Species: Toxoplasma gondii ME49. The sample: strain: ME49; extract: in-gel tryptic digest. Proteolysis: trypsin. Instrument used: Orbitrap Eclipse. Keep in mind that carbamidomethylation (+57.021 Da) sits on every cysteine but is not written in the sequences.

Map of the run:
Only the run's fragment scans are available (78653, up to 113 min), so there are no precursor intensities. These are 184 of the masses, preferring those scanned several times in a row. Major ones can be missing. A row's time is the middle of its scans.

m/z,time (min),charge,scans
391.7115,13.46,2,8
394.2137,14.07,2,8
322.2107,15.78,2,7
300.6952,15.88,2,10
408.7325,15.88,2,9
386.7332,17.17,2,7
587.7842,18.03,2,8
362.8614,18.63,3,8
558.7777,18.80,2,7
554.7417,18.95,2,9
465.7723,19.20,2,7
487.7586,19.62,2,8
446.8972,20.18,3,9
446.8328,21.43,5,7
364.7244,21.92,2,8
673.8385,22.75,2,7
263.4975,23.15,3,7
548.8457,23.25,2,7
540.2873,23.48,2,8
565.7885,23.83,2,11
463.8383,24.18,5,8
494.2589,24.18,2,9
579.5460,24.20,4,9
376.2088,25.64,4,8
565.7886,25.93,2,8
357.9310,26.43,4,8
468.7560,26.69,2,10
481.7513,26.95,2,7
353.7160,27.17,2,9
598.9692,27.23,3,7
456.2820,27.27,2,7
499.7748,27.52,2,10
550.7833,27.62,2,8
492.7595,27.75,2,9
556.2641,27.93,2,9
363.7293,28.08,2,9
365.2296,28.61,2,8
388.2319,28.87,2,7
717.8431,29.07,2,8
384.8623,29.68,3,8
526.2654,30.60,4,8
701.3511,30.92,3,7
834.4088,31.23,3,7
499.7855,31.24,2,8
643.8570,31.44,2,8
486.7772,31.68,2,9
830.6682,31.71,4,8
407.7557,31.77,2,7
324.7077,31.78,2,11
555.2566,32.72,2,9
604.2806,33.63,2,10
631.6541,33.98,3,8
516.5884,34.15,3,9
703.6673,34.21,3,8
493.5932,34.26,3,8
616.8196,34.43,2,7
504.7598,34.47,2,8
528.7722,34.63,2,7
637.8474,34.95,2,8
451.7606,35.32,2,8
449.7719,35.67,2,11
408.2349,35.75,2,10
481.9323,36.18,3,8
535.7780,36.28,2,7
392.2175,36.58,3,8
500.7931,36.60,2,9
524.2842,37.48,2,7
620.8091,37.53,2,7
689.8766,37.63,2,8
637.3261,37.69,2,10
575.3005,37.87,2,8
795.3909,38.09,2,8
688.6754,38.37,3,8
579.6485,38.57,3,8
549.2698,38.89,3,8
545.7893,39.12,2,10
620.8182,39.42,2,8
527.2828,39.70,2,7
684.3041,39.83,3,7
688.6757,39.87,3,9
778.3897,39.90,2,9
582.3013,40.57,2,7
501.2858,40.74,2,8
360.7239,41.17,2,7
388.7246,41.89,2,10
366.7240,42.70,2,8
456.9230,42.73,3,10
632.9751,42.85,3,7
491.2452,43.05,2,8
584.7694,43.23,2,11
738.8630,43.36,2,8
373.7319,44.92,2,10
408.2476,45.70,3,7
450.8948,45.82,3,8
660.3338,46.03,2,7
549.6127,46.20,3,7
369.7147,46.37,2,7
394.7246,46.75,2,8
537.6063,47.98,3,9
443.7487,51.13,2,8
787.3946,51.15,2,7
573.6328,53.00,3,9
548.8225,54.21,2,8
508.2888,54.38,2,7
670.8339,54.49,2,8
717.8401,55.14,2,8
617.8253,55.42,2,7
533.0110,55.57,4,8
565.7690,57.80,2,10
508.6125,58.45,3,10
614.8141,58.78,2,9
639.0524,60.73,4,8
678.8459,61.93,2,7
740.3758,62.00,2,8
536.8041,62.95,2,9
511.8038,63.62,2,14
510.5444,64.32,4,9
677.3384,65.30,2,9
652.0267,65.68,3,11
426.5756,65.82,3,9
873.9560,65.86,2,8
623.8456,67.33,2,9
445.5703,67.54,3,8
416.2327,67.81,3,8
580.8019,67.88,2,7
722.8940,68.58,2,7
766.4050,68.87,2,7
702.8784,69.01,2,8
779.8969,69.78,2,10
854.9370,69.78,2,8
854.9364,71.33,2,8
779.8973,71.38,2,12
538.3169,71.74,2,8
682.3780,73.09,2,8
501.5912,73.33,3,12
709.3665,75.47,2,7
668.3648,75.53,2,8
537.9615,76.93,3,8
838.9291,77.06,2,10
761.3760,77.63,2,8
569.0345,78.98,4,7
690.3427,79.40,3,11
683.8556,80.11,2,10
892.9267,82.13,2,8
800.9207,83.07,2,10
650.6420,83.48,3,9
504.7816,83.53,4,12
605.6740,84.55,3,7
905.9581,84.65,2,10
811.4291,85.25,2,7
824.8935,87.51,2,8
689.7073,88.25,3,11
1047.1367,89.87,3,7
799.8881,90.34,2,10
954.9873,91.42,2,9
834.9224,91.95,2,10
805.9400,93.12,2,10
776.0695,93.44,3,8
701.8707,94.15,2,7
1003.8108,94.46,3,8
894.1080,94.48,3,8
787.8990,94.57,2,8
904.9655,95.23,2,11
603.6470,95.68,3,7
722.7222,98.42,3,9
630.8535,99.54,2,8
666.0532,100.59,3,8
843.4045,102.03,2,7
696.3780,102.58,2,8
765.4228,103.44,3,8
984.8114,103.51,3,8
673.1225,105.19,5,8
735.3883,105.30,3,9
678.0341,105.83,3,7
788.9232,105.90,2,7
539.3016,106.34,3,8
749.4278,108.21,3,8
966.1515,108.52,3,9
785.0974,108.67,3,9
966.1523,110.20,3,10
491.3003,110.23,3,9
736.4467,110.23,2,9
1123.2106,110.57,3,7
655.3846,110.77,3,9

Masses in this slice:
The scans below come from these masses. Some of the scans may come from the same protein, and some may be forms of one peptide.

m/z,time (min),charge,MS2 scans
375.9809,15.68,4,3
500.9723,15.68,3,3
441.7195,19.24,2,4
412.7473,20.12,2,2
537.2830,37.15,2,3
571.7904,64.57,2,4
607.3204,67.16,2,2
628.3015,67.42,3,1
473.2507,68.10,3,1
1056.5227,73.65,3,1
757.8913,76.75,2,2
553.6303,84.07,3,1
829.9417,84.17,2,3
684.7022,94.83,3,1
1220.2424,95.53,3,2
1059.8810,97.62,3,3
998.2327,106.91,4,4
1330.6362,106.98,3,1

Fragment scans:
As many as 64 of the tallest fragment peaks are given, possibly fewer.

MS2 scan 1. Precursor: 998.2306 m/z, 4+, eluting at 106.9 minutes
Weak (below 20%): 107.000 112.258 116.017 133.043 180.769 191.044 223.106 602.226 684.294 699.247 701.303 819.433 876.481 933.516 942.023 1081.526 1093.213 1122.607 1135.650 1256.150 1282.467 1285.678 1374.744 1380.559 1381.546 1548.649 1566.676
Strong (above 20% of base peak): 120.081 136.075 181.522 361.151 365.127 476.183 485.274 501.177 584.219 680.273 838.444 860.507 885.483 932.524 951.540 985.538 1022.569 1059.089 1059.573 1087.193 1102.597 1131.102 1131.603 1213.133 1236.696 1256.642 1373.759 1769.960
Annotated peaks: y5 (485.274), y8 +PQQ (838.444), y10 +AL (1022.569), y11 +L (1135.650), y12 +T (1236.696), y13 +H (1373.759), y17 (1769.960), y17^2 (885.483), y18^2 +I (942.023), y19^2 +S (985.538), y21^2 +SF (1102.597), y22^2 +G (1131.102), y24^2 +SY (1256.150), b3 +GFC (365.127), b6 +SLD (680.273), b12 (1380.559), b14 +VS (1566.676), y9-18 (933.516), y17-18^2 (876.481), b14-18 (1548.649), int(CSLD) (476.183), int(PCNE) (501.177), int(PCNET) (602.226), immonium F (120.081), immonium C(cam) (133.043), immonium Y (136.075), y22^2 M+1 (1131.603), y24^2 M+1 (1256.642)
Call: GFCSLDPCNETVVSYGSFSIPEAVHTLALPQQPGPSK (almost certain)
Protein: S15 sporozoite-expressed protein (TGME49_202390, S8F9B5)

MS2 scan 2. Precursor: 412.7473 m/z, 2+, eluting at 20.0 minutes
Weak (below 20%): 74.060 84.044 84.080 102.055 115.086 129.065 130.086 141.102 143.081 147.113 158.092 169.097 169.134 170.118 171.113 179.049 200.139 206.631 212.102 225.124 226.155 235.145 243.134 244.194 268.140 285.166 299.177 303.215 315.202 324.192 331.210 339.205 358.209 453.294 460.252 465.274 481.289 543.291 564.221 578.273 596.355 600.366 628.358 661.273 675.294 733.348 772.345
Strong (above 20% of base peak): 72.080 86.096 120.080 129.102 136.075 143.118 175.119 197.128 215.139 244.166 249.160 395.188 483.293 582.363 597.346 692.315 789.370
Annotated peaks: y1 +K (147.113), y2 +P (244.166), y3 +A (315.202), y4^2 +P (206.631), y5 +A (483.293), y6 +V (582.363), b2 +EI (243.134), y1-18 (129.102), y1-17 (130.086), y2-18 (226.155), b2-18 (225.124), b3-18 (324.192), a1 (102.055), a2 (215.139), int(VAPA) (339.205), immonium V (72.080), immonium E-18 (84.044), immonium K-17 (84.080), immonium L/I (86.096)
Call: EIVAPAPK (almost certain)
Protein: S15 sporozoite-expressed protein (TGME49_202390, S8F9B5)

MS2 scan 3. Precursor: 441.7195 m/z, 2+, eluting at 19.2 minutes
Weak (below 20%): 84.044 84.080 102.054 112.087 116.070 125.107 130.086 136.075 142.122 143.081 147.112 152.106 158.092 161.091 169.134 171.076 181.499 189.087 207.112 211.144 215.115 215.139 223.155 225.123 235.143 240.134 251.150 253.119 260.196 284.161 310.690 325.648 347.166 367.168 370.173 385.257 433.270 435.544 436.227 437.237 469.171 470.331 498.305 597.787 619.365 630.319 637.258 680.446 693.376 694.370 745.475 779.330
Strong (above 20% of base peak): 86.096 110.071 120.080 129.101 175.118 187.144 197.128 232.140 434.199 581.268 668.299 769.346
Annotated peaks: y1 +R (175.118), y2 +G (232.140), y3 +D (347.166), y4 +S (434.199), y5 +F (581.268), y6 +S (668.299), y7 +T (769.346), b2 +LT (215.139), y1-17 (158.092), y2-17 (215.115), y6-18^2 (325.648), b2-18 (197.128), b3-18 (284.161), a2 (187.144), int(TS-28) (161.091), int(TS-18) (171.076), int(TS) (189.087), immonium L/I (86.096), immonium R-17 (112.087), immonium F (120.080)
Call: LTSFSDGR (almost certain)
Protein: S15 sporozoite-expressed protein (TGME49_202390, S8F9B5)

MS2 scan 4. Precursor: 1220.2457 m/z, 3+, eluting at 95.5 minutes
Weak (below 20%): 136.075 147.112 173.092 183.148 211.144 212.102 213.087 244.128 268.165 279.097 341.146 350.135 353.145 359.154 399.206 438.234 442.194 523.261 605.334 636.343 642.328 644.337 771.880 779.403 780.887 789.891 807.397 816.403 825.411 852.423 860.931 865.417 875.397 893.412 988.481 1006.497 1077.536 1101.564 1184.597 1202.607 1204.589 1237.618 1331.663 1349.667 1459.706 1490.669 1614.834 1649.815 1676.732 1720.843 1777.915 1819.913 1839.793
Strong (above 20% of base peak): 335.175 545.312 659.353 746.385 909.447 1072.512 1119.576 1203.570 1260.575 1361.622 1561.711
Annotated peaks: y1 +K (147.112), y3 +GM (335.175), y5 +PI (545.312), y6 +N (659.353), y7 +S (746.385), y8 +Y (909.447), y9 +Y (1072.512), y11 +GM (1260.575), y12 +T (1361.622), y13 +E (1490.669), y14 +A (1561.711), y15 +D (1676.732), y16 +Y (1839.793), b9 (893.412), b10 +L (1006.497), b11 +L (1119.576), b13 +TE (1349.667), b15^2 +QT (789.891), b16 +A (1649.815), b16^2 (825.411), b17 +A (1720.843), b17^2 (860.931), b18 +V (1819.913), y6-17 (642.328), b4-18 (353.145), b9-18 (875.397), b10-18 (988.481), b11-18 (1101.564), b12-18 (1202.607), b13-18 (1331.663), b14-18 (1459.706), b15-18^2 (780.887), b16-18^2 (816.403), b17-17^2 (852.423), a9 (865.417), int(TA) (173.092), int(PL-28) (183.148), int(PL) (211.144), int(NP) (212.102), int(TAA) (244.128), int(PIG) (268.165), int(YD) (279.097), int(TEQ-18) (341.146), int(YDA) (350.135), int(TEQ) (359.154), int(PIGM) (399.206), immonium Y (136.075)
Call: EGSPLSQGHLLTEQTAAVYDAETGMYYSNPIGMK (almost certain)
Protein: S15 sporozoite-expressed protein (TGME49_202390, S8F9B5)

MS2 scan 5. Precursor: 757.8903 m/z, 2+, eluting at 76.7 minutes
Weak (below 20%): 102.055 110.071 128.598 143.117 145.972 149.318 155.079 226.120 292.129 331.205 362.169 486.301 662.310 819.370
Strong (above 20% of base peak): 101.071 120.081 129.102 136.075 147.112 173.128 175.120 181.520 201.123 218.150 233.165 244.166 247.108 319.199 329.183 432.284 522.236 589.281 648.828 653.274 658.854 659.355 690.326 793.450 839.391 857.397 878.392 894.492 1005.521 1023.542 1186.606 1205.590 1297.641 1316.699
Annotated peaks: y1 +K (147.112), y2 +A (218.150), y3 +T (319.199), y4 +L (432.284), y7 +DFV (793.450), y8 +T (894.492), y9 +E (1023.542), y10 +Y (1186.606), b2 +SL (201.123), b3 +Q (329.183), b11 (1297.641), y1-18 (129.102), y6-17^2 (331.205), y9-18 (1005.521), y11-18^2 (648.828), a2 (173.128), int(QY) (292.129), int(DFV) (362.169), immonium Q (101.071), immonium E (102.055), immonium F (120.081), immonium Y (136.075)
Call: SLQYETDFVLTAK (almost certain)
Protein: S15 sporozoite-expressed protein (TGME49_202390, S8F9B5)

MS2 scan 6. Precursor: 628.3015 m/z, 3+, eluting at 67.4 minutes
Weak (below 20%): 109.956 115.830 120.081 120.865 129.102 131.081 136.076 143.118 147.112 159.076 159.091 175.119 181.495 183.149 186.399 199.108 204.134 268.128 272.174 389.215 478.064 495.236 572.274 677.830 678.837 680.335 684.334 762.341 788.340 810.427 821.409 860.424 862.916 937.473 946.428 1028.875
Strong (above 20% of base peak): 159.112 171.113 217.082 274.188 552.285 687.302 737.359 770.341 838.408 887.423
Annotated peaks: y1 +R (175.119), y2 +V (274.188), y3 +D (389.215), y4 +Y (552.285), y5 +Q (680.335), y6 +G (737.359), y7 +T (838.408), y8 +V (937.473), y15^2 (862.916), b2 +SA (159.076), b9 (946.428), y4-17^2 (268.128), a2 (131.081), int(TD) (217.082), int(PPEFT) (572.274), int(PPEFTD) (687.302), immonium F (120.081), immonium Y (136.076)
Call: SAPPEFTDTVTGQYDVR (almost certain)
Protein: S15 sporozoite-expressed protein (TGME49_202390, S8F9B5)

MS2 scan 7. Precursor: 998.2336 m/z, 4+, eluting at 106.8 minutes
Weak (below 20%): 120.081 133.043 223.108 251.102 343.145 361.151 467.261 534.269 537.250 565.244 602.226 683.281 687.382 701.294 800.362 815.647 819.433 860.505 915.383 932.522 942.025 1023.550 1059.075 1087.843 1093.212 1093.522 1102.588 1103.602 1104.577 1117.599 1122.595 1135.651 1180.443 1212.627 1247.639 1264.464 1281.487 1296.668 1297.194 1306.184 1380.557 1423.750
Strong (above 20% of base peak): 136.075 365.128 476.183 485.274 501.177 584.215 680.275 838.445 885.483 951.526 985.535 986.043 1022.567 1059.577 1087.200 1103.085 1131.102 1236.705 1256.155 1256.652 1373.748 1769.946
The same precursor as scan 1 and at about the same time. Recurring here: that scan's y13, y17, y17^2, y18^2, y19^2, y21^2, y22^2 and y24^2.
Annotated peaks: y5 (485.274), y8 +PQQ (838.445), y9 +L (951.526), y10 +A (1022.567), y11 +L (1135.651), y12 +T (1236.705), y13 +H (1373.748), y13^2 (687.382), y17 (1769.946), y17^2 (885.483), y18^2 +I (942.025), y19^2 +S (985.535), y20^2 +F (1059.075), y21^2 +S (1102.588), y22^2 +G (1131.102), y23^2 +Y (1212.627), y24^2 +S (1256.155), b3 +GFC (365.128), b5 +SL (565.244), b6 +D (680.275), b10 (1180.443), b11 +T (1281.487), b12 +V (1380.557), y5-18 (467.261), y22-17^2 (1122.595), y24-17^2 (1247.639), y25-18^2 (1296.668), b11-17 (1264.464), a5 (537.250), int(SY-28) (223.108), int(SY) (251.102), int(CSLD) (476.183), int(PCNE) (501.177), int(PEAVH) (534.269), int(PCNET) (602.226), int(PCNETV) (701.294), immonium F (120.081), immonium C(cam) (133.043), immonium Y (136.075), y19^2 M+1 (986.043), y20^2 M+1 (1059.577), y21^2 M+1 (1103.085), y24^2 M+1 (1256.652)
Call: GFCSLDPCNETVVSYGSFSIPEAVHTLALPQQPGPSK (almost certain)
Protein: S15 sporozoite-expressed protein (TGME49_202390, S8F9B5)

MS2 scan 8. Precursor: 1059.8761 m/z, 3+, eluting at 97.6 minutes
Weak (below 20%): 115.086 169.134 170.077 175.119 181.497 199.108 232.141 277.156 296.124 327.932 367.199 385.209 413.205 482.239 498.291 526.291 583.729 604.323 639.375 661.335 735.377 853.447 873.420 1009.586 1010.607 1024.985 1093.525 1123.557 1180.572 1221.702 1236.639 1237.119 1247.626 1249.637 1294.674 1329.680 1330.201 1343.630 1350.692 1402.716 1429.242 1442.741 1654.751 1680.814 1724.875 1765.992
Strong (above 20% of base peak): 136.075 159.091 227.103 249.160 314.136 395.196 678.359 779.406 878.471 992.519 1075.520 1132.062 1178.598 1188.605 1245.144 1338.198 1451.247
Annotated peaks: y1 +R (175.119), y2 +G (232.141), y4 +SY (482.239), y6 +PV (678.359), y7 +T (779.406), y8 +V (878.471), y9 +N (992.519), y10 +W (1178.598), y11 +A (1249.637), y12 +T (1350.692), y15 +ENS (1680.814), y19^2 (1075.520), y20^2 +L (1132.062), y21^2 +I (1188.605), y22^2 +L (1245.144), y23^2 +V (1294.674), y24^2 +S (1338.198), y25^2 +E (1402.716), y26^2 +P (1451.247), b2 +YI (277.156), y6-17 (661.335), y20-17^2 (1123.557), y22-17^2 (1236.639), y24-17^2 (1329.680), y26-17^2 (1442.741), a2 (249.160), int(TP) (199.108), int(PE) (227.103), int(PES-18) (296.124), int(PES) (314.136), int(TPVS) (385.209), int(PESV) (413.205), int(PESVL) (526.291), int(PESVLI) (639.375), immonium Y (136.075), immonium W (159.091)
Call: YIPESVLILTRPDENSTAWNVTPVSYGR (almost certain)
Protein: S15 sporozoite-expressed protein (TGME49_202390, S8F9B5)

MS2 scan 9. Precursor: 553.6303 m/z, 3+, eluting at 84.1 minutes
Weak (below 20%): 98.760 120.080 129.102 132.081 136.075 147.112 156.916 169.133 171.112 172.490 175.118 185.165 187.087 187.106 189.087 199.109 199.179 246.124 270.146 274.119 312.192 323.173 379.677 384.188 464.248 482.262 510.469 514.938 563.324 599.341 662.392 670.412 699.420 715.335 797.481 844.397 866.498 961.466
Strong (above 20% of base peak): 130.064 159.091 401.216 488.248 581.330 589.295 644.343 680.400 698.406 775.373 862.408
Annotated peaks: y1 +R (175.118), y3 +PE (401.216), y4 +S (488.248), y5 +T (589.295), y6 +W (775.373), y7 +S (862.408), y8 +V (961.466), b6 (599.341), b7 +V (698.406), b8 +V (797.481), y3-17 (384.188), y6-17^2 (379.677), y7-18 (844.397), b6-18 (581.330), b7-18 (680.400), b9-18 (866.498), a2 (169.133), a7 (670.412), int(PT-28) (171.112), int(VS) (187.106), int(ST) (189.087), int(PT) (199.109), int(SW-28) (246.124), int(SW) (274.119), int(PTI) (312.192), immonium W (159.091)
Call: VPTISTVVSWTSPER (almost certain)
Protein: S15 sporozoite-expressed protein (TGME49_202390, S8F9B5)

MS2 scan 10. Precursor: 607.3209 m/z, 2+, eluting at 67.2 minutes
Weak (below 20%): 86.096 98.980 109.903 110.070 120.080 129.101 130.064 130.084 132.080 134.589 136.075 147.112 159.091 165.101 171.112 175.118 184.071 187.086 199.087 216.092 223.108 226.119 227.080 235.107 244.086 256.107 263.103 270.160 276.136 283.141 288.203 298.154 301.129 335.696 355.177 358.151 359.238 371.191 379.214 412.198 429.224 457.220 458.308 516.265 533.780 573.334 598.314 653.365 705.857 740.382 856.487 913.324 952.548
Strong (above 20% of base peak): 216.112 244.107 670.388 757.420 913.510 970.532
Annotated peaks: y1 +R (175.118), y2 +L (288.203), y3 +A (359.238), y4 +V (458.308), y5 +D (573.334), y6 +P (670.388), y6^2 (335.696), y7 +S (757.420), y7^2 (379.214), y8 +V (856.487), y9 +G (913.510), y10 +G (970.532), b2 +GW (244.107), b3 +G (301.129), b4 +G (358.151), b5 +V (457.220), y6-17 (653.365), a2 (216.112), a5 (429.224), p-18^2 (598.314), int(VA) (171.112), immonium L/I (86.096), immonium W (159.091)
Call: GWGGVSPDVALR (almost certain)
Protein: S15 sporozoite-expressed protein (TGME49_202390, S8F9B5)

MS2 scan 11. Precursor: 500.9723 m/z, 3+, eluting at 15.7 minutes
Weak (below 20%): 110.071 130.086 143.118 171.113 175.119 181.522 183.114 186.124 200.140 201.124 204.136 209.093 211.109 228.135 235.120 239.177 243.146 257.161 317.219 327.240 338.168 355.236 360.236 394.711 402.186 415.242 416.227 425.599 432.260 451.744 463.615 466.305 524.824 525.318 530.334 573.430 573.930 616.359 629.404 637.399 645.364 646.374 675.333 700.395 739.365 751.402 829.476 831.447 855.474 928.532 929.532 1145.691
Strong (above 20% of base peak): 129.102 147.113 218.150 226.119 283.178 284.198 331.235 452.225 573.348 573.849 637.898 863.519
Annotated peaks: y1 +K (147.113), y2 +A (218.150), y3 +V (317.219), y5 +NV (530.334), y6 +V (629.404), y8 +PH (863.519), y8^2 (432.260), y10^2 +GK (524.824), y11 +P (1145.691), y11^2 (573.348), y12^2 +K (637.399), b2 +IN (228.135), y1-18 (129.102), y1-17 (130.086), y2-17 (201.124), y5-17^2 (257.161), b2-17 (211.109), b8-17 (855.474), a2 (200.140), int(KPG) (283.178), int(PGKPHV) (616.359), int(PHVNVV) (646.374), immonium H (110.071), y11^2 M+1 (573.849)
Call: INKPGKPHVNVVAK (almost certain)
Protein: S15 sporozoite-expressed protein (TGME49_202390, S8F9B5)

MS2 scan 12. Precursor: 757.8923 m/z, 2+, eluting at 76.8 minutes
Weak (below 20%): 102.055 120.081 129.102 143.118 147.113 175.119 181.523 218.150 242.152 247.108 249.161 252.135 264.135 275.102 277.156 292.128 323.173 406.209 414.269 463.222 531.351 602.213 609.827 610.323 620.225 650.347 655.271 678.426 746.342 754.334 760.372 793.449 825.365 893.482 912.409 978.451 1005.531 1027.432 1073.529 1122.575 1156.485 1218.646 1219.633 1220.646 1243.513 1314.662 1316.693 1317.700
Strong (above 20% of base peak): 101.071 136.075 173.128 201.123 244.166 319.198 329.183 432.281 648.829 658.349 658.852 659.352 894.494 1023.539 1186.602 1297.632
The same precursor as scan 5 and at about the same time. Recurring here: that scan's y1, y2, y3, y4, y7, y8, y9 and y10.
Annotated peaks: y1 +K (147.113), y2 +A (218.150), y3 +T (319.198), y4 +L (432.281), y5 +V (531.351), y6 +F (678.426), y7 +D (793.449), y8 +T (894.494), y9 +E (1023.539), y10 +Y (1186.602), y11 +Q (1314.662), b2 +SL (201.123), b3 +Q (329.183), b11 (1297.632), y1-18 (129.102), y4-18 (414.269), y9-18 (1005.531), y11-18^2 (648.829), a2 (173.128), int(LQ) (242.152), int(QY-28) (264.135), int(QY) (292.128), int(TDFV) (463.222), immonium Q (101.071), immonium E (102.055), immonium F (120.081), immonium Y (136.075)
Call: SLQYETDFVLTAK (almost certain)
Protein: S15 sporozoite-expressed protein (TGME49_202390, S8F9B5)

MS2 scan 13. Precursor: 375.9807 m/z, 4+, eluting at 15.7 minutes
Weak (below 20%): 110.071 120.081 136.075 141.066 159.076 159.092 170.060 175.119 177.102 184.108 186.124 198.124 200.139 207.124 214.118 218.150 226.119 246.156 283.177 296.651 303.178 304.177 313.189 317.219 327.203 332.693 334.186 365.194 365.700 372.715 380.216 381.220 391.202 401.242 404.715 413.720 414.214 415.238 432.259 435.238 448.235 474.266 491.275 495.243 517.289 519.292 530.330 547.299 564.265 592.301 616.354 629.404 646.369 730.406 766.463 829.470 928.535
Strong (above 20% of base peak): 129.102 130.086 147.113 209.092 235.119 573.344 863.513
Same neutral mass as scan 11, at another charge and at about the same time. Shared peaks include scan 11's y1, y2, y3, y5, y6, y8, y8^2 and y11^2.
Annotated peaks: y1 +K (147.113), y2 +A (218.150), y3 +V (317.219), y5 +NV (530.330), y6 +V (629.404), y7 +H (766.463), y8 +P (863.513), y8^2 (432.259), y11^2 +PGK (573.344), y1-18 (129.102), y1-17 (130.086), a2 (200.139), int(KPG) (283.177), int(VNV) (313.189), int(PHV) (334.186), int(PGKPH) (517.289), int(PHVNV) (547.299), int(PGKPHV) (616.354), int(PHVNVV) (646.369), immonium H (110.071)
Call: INKPGKPHVNVVAK (almost certain)
Protein: S15 sporozoite-expressed protein (TGME49_202390, S8F9B5)

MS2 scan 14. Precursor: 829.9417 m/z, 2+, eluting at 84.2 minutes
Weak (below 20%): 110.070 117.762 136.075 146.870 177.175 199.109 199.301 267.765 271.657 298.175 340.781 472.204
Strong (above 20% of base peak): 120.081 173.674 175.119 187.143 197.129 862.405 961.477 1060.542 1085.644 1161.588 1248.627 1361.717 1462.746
The same neutral mass as scan 9, at another charge and at about the same time. Recurring here: that scan's y1, y7 and y8.
Annotated peaks: y1 +R (175.119), y7 (862.405), y8 +V (961.477), y9 +V (1060.542), y10 +T (1161.588), y11 +S (1248.627), y12 +I (1361.717), y13 +T (1462.746), b2 +VP (197.129), b3 +T (298.175), int(PT) (199.109)
Call: VPTISTVVSWTSPER (almost certain)
Protein: S15 sporozoite-expressed protein (TGME49_202390, S8F9B5)

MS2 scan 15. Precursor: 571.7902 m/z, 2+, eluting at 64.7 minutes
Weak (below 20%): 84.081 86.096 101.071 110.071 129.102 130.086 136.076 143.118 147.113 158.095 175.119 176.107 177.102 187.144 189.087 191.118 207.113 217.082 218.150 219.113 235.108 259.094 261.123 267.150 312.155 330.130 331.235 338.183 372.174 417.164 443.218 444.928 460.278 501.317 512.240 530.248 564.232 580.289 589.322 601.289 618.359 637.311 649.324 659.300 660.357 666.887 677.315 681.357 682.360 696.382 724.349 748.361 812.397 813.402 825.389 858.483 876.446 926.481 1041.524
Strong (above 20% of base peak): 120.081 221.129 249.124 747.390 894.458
Annotated peaks: y1 +K (147.113), y2 +A (218.150), y3 +L (331.235), y4 +E (460.278), y5 +E (589.322), y6 +A (660.357), y7 +S (747.390), y8 +F (894.458), y9 +F (1041.524), b2 +TF (249.124), y1-18 (129.102), y1-17 (130.086), y8-18 (876.446), a2 (221.129), int(FS-28) (207.113), int(FS) (235.108), int(EE) (259.094), int(AEE) (330.130), int(EEL) (372.174), int(SAEE) (417.164), immonium K-17 (84.081), immonium L/I (86.096), immonium F (120.081)
Call: TFFSAEELAK (almost certain)
Protein: S15 sporozoite-expressed protein (TGME49_202390, S8F9B5)

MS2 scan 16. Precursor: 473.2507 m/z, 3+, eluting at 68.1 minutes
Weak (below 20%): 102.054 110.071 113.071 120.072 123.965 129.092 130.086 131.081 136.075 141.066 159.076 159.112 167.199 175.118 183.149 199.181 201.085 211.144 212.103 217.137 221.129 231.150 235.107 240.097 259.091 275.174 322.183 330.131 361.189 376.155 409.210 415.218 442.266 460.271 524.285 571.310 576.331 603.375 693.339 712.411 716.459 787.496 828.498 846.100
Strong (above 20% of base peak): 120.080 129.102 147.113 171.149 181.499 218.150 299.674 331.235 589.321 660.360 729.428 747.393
Relative to scan 15, this peptide measures about 275.16 Da heavier. Recurring here: that scan's y1, y2, y3, y4, y5, y6 and y7. Shifted by that mass: scan 15's b2 to 524.285 (b4 here).
Annotated peaks: y1 +K (147.113), y2 +A (218.150), y3 +L (331.235), y4 +E (460.271), y5 +E (589.321), y6 +A (660.360), y7 +S (747.393), b4 (524.285), b7^2 +FSA (415.218), y1-18 (129.102), y1-17 (130.086), y4-18 (442.266), y5-18 (571.310), int(AEE) (330.131), immonium E (102.054), immonium F (120.080)
Call: FKTFFSAEELAK (almost certain)
Protein: S15 sporozoite-expressed protein (TGME49_202390, S8F9B5)

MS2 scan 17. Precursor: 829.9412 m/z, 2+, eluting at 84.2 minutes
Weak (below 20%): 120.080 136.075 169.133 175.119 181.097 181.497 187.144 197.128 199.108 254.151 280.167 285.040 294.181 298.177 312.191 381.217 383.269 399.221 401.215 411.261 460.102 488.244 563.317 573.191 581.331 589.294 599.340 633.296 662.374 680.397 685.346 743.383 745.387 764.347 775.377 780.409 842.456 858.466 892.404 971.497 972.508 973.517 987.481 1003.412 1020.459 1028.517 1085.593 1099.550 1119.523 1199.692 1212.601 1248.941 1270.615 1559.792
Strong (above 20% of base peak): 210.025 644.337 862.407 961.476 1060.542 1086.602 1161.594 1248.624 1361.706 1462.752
Same precursor as scan 14 and at about the same time. Shared peaks include that scan's y1, y7, y8, y9, y10, y11, y12 and y13.
Annotated peaks: y1 +R (175.119), y3 +PE (401.215), y4 +S (488.244), y5 +T (589.294), y6 +W (775.377), y7 +S (862.407), y8 +V (961.476), y9 +V (1060.542), y10 +T (1161.594), y11 +S (1248.624), y12 +I (1361.706), y13 +T (1462.752), y14^2 +P (780.409), b2 +VP (197.128), b3 +T (298.177), b4 +I (411.261), b6 +ST (599.340), b3-18 (280.167), b6-18 (581.331), b7-18 (680.397), a2 (169.133), int(PT-18) (181.097), int(PT) (199.108), int(PTI-18) (294.181), int(PTI) (312.191), int(PTIS) (399.221)
Call: VPTISTVVSWTSPER (almost certain)
Protein: S15 sporozoite-expressed protein (TGME49_202390, S8F9B5)

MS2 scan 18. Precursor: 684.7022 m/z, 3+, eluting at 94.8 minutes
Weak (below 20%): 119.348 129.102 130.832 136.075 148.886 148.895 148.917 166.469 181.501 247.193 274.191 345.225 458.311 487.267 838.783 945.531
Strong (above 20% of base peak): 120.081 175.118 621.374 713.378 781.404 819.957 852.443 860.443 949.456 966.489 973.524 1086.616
Annotated peaks: y1 +R (175.118), y2 +V (274.191), y3 +A (345.225), y4 +I (458.311), y5 +Y (621.374), y6 +C (781.404), y7 +A (852.443), y8 +N (966.489), b6 (713.378), b7 +F (860.443), b8 +L (973.524), b8^2 (487.267), b9 +L (1086.616), y8-17 (949.456), a8 (945.531), immonium F (120.081), immonium Y (136.075)
Call: SWRPSVFLLNACYIAVR (almost certain)
Protein: S15 sporozoite-expressed protein (TGME49_202390, S8F9B5)

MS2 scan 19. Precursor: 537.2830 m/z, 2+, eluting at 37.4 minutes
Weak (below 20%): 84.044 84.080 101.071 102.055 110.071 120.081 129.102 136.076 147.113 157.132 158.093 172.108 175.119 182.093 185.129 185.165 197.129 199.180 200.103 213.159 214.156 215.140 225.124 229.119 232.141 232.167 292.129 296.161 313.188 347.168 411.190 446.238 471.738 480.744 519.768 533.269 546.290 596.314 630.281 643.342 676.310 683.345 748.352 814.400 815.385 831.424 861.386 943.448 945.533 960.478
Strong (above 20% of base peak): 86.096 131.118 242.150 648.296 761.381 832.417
Annotated peaks: y1 +R (175.119), y2 +G (232.141), y3 +D (347.168), y4 +V (446.238), y5 +S (533.269), y6 +D (648.296), y7 +L (761.381), y8 +A (832.417), y9 +Q (960.478), y9^2 (480.744), b2 +LQ (242.150), b3 +A (313.188), y1-17 (158.093), y6-18 (630.281), y8-18 (814.400), y8-17 (815.385), y9-17 (943.448), y9-18^2 (471.738), b2-17 (225.124), b3-17 (296.161), a2 (214.156), int(AL-28) (157.132), int(QA-28) (172.108), int(AL) (185.129), int(QA) (200.103), int(LD) (229.119), immonium Q-17 (84.044), immonium L/I (86.096), immonium Q (101.071)
Call: LQALDSVDGR (almost certain)
Protein: S15 sporozoite-expressed protein (TGME49_202390, S8F9B5)

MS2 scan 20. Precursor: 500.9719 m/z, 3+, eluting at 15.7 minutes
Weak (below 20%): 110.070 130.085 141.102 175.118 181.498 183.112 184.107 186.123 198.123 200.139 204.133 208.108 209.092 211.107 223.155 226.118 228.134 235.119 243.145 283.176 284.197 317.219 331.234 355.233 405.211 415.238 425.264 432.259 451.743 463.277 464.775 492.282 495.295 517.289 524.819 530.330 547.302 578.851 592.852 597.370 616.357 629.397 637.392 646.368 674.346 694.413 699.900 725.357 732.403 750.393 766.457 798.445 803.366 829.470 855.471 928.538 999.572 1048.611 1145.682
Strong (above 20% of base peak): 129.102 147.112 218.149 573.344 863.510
The same neutral mass as scan 13, in a different charge state and at about the same time. The peaks in common include scan 13's y2, y3, y5, y6, y7, y8, y8^2 and y11^2.
Annotated peaks: y1 +K (147.112), y2 +A (218.149), y3 +V (317.219), y5 +NV (530.330), y6 +V (629.397), y7 +H (766.457), y8 +P (863.510), y8^2 (432.259), y10^2 +GK (524.819), y11 +P (1145.682), y11^2 (573.344), y12^2 +K (637.392), y12^3 (425.264), y13^2 +N (694.413), y13^3 (463.277), b2 +IN (228.134), b11^2 (592.852), y1-18 (129.102), y1-17 (130.085), b2-17 (211.107), a2 (200.139), p-17^3 (495.295), int(GK) (186.123), int(PH) (235.119), int(NK) (243.145), int(KPG) (283.176), int(PGKPH) (517.289), int(PHVNV) (547.302), int(PGKPHV) (616.357), int(PHVNVV) (646.368), immonium H (110.070)
Call: INKPGKPHVNVVAK (almost certain)
Protein: S15 sporozoite-expressed protein (TGME49_202390, S8F9B5)

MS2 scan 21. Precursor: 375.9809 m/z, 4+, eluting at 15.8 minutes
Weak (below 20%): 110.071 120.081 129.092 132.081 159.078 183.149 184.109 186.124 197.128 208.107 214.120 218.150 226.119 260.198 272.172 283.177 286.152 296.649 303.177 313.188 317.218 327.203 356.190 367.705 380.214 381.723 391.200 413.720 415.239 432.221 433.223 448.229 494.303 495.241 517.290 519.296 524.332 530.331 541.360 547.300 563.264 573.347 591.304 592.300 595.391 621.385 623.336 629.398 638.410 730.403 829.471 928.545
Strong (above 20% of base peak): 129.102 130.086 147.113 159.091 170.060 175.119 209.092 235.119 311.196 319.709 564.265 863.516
The same neutral mass as scan 11, at another charge and at about the same time. Shared peaks include scan 11's y1, y2, y3, y5, y6, y8 and y11^2.
Annotated peaks: y1 +K (147.113), y2 +A (218.150), y3 +V (317.218), y5 +NV (530.331), y6 +V (629.398), y8 +PH (863.516), y11^2 +PGK (573.347), b6 (638.410), y1-18 (129.102), y1-17 (130.086), immonium H (110.071)
Call: INKPGKPHVNVVAK (almost certain)
Protein: S15 sporozoite-expressed protein (TGME49_202390, S8F9B5)

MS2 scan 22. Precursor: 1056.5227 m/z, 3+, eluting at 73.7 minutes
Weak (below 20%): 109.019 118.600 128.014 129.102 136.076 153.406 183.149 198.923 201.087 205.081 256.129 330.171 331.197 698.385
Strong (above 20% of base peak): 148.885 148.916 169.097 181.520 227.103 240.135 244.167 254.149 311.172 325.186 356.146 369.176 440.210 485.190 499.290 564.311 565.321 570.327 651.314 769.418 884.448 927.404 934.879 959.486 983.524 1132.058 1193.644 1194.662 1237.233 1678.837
Annotated peaks: y2 +PK (244.167), y3 +S (331.197), y5 +PA (499.290), y6 +A (570.327), y8 +GA (698.385), y9 +A (769.418), y10 +D (884.448), y11 +V (983.524), y13 +PI (1193.644), b3 +EEP (356.146), b10 (927.404), y1-18 (129.102), int(PAA) (240.135), int(PGV) (254.149), int(PAS) (256.129), int(APAA) (311.172), int(APGV) (325.186), int(EPAA) (369.176), int(PEEE) (485.190)
Call: EEPAAEASAAPGVAPAAPEEEPIVDAGAAPASPK (highly likely)
Protein: S15 sporozoite-expressed protein (TGME49_202390, S8F9B5)

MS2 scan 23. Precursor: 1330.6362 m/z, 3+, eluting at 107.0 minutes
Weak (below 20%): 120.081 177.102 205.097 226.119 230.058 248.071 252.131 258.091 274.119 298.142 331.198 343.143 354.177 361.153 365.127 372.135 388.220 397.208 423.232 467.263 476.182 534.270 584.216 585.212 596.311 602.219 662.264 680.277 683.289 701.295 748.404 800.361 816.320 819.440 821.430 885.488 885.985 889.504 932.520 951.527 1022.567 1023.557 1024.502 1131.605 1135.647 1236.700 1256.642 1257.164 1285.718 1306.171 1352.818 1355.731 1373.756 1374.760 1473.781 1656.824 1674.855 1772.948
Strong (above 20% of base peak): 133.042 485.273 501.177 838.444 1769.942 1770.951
The same neutral mass as scan 1, in a different charge state and at about the same time. Recurring here: that scan's y5, y8, y10, y11, y12, y13, y17 and y17^2.
Annotated peaks: y3 +PSK (331.198), y4 +G (388.220), y5 +P (485.273), y8 +PQQ (838.444), y9 +L (951.527), y10 +A (1022.567), y11 +L (1135.647), y12 +T (1236.700), y13 +H (1373.756), y17 (1769.942), y17^2 (885.488), b2 +GF (205.097), b3 +C (365.127), b6 +SLD (680.277), y5-18 (467.263), y6-17 (596.311), y13-18 (1355.731), b6-18 (662.264), a2 (177.102), int(PQ) (226.119), int(CS-18) (230.058), int(CS) (248.071), int(PC) (258.091), int(PEA) (298.142), int(CSL-18) (343.143), int(PQQ) (354.177), int(CSL) (361.153), int(PCN) (372.135), int(PEAV) (397.208), int(HTLA) (423.232), int(CSLD) (476.182), int(PCNE) (501.177), int(PEAVH) (534.270), int(PCNETV) (701.295), immonium F (120.081), immonium C(cam) (133.042), y17^2 M+1 (885.985), y13 M+1 (1374.760), y17 M+1 (1770.951)
Call: GFCSLDPCNETVVSYGSFSIPEAVHTLALPQQPGPSK (highly likely)
Protein: S15 sporozoite-expressed protein (TGME49_202390, S8F9B5)

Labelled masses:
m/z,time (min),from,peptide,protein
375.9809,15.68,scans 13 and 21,INKPGKPHVNVVAK,S15 sporozoite-expressed protein (S8F9B5)
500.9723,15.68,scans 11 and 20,INKPGKPHVNVVAK,S15 sporozoite-expressed protein (S8F9B5)
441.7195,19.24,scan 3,LTSFSDGR,S15 sporozoite-expressed protein (S8F9B5)
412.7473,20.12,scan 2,EIVAPAPK,S15 sporozoite-expressed protein (S8F9B5)
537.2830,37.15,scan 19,LQALDSVDGR,S15 sporozoite-expressed protein (S8F9B5)
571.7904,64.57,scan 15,TFFSAEELAK,S15 sporozoite-expressed protein (S8F9B5)
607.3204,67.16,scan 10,GWGGVSPDVALR,S15 sporozoite-expressed protein (S8F9B5)
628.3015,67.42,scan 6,SAPPEFTDTVTGQYDVR,S15 sporozoite-expressed protein (S8F9B5)
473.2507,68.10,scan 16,FKTFFSAEELAK,S15 sporozoite-expressed protein (S8F9B5)
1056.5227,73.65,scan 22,EEPAAEASAAPGVAPAAPEEEPIVDAGAAPASPK,S15 sporozoite-expressed protein (S8F9B5)
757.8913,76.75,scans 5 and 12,SLQYETDFVLTAK,S15 sporozoite-expressed protein (S8F9B5)
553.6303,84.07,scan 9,VPTISTVVSWTSPER,S15 sporozoite-expressed protein (S8F9B5)
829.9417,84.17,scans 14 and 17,VPTISTVVSWTSPER,S15 sporozoite-expressed protein (S8F9B5)
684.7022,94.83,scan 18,SWRPSVFLLNACYIAVR,S15 sporozoite-expressed protein (S8F9B5)
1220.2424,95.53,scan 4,EGSPLSQGHLLTEQTAAVYDAETGMYYSNPIGMK,S15 sporozoite-expressed protein (S8F9B5)
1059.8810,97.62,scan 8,YIPESVLILTRPDENSTAWNVTPVSYGR,S15 sporozoite-expressed protein (S8F9B5)
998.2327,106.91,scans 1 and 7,GFCSLDPCNETVVSYGSFSIPEAVHTLALPQQPGPSK,S15 sporozoite-expressed protein (S8F9B5)
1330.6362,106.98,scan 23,GFCSLDPCNETVVSYGSFSIPEAVHTLALPQQPGPSK,S15 sporozoite-expressed protein (S8F9B5)

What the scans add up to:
- Scans 1, 2, 3, 4, 5, 6, 7, 8, 9, 10, 11, 12, 13, 14, 15, 16, 17, 18, 19, 20, 21, 22 and 23: 15 peptides of S15 sporozoite-expressed protein (TGME49_202390, S8F9B5). These scans cover residues 40-86, 107-121, 128-209, 267-279, 307-332, 361-394, 401-408 and 504-537 of its 587 residues.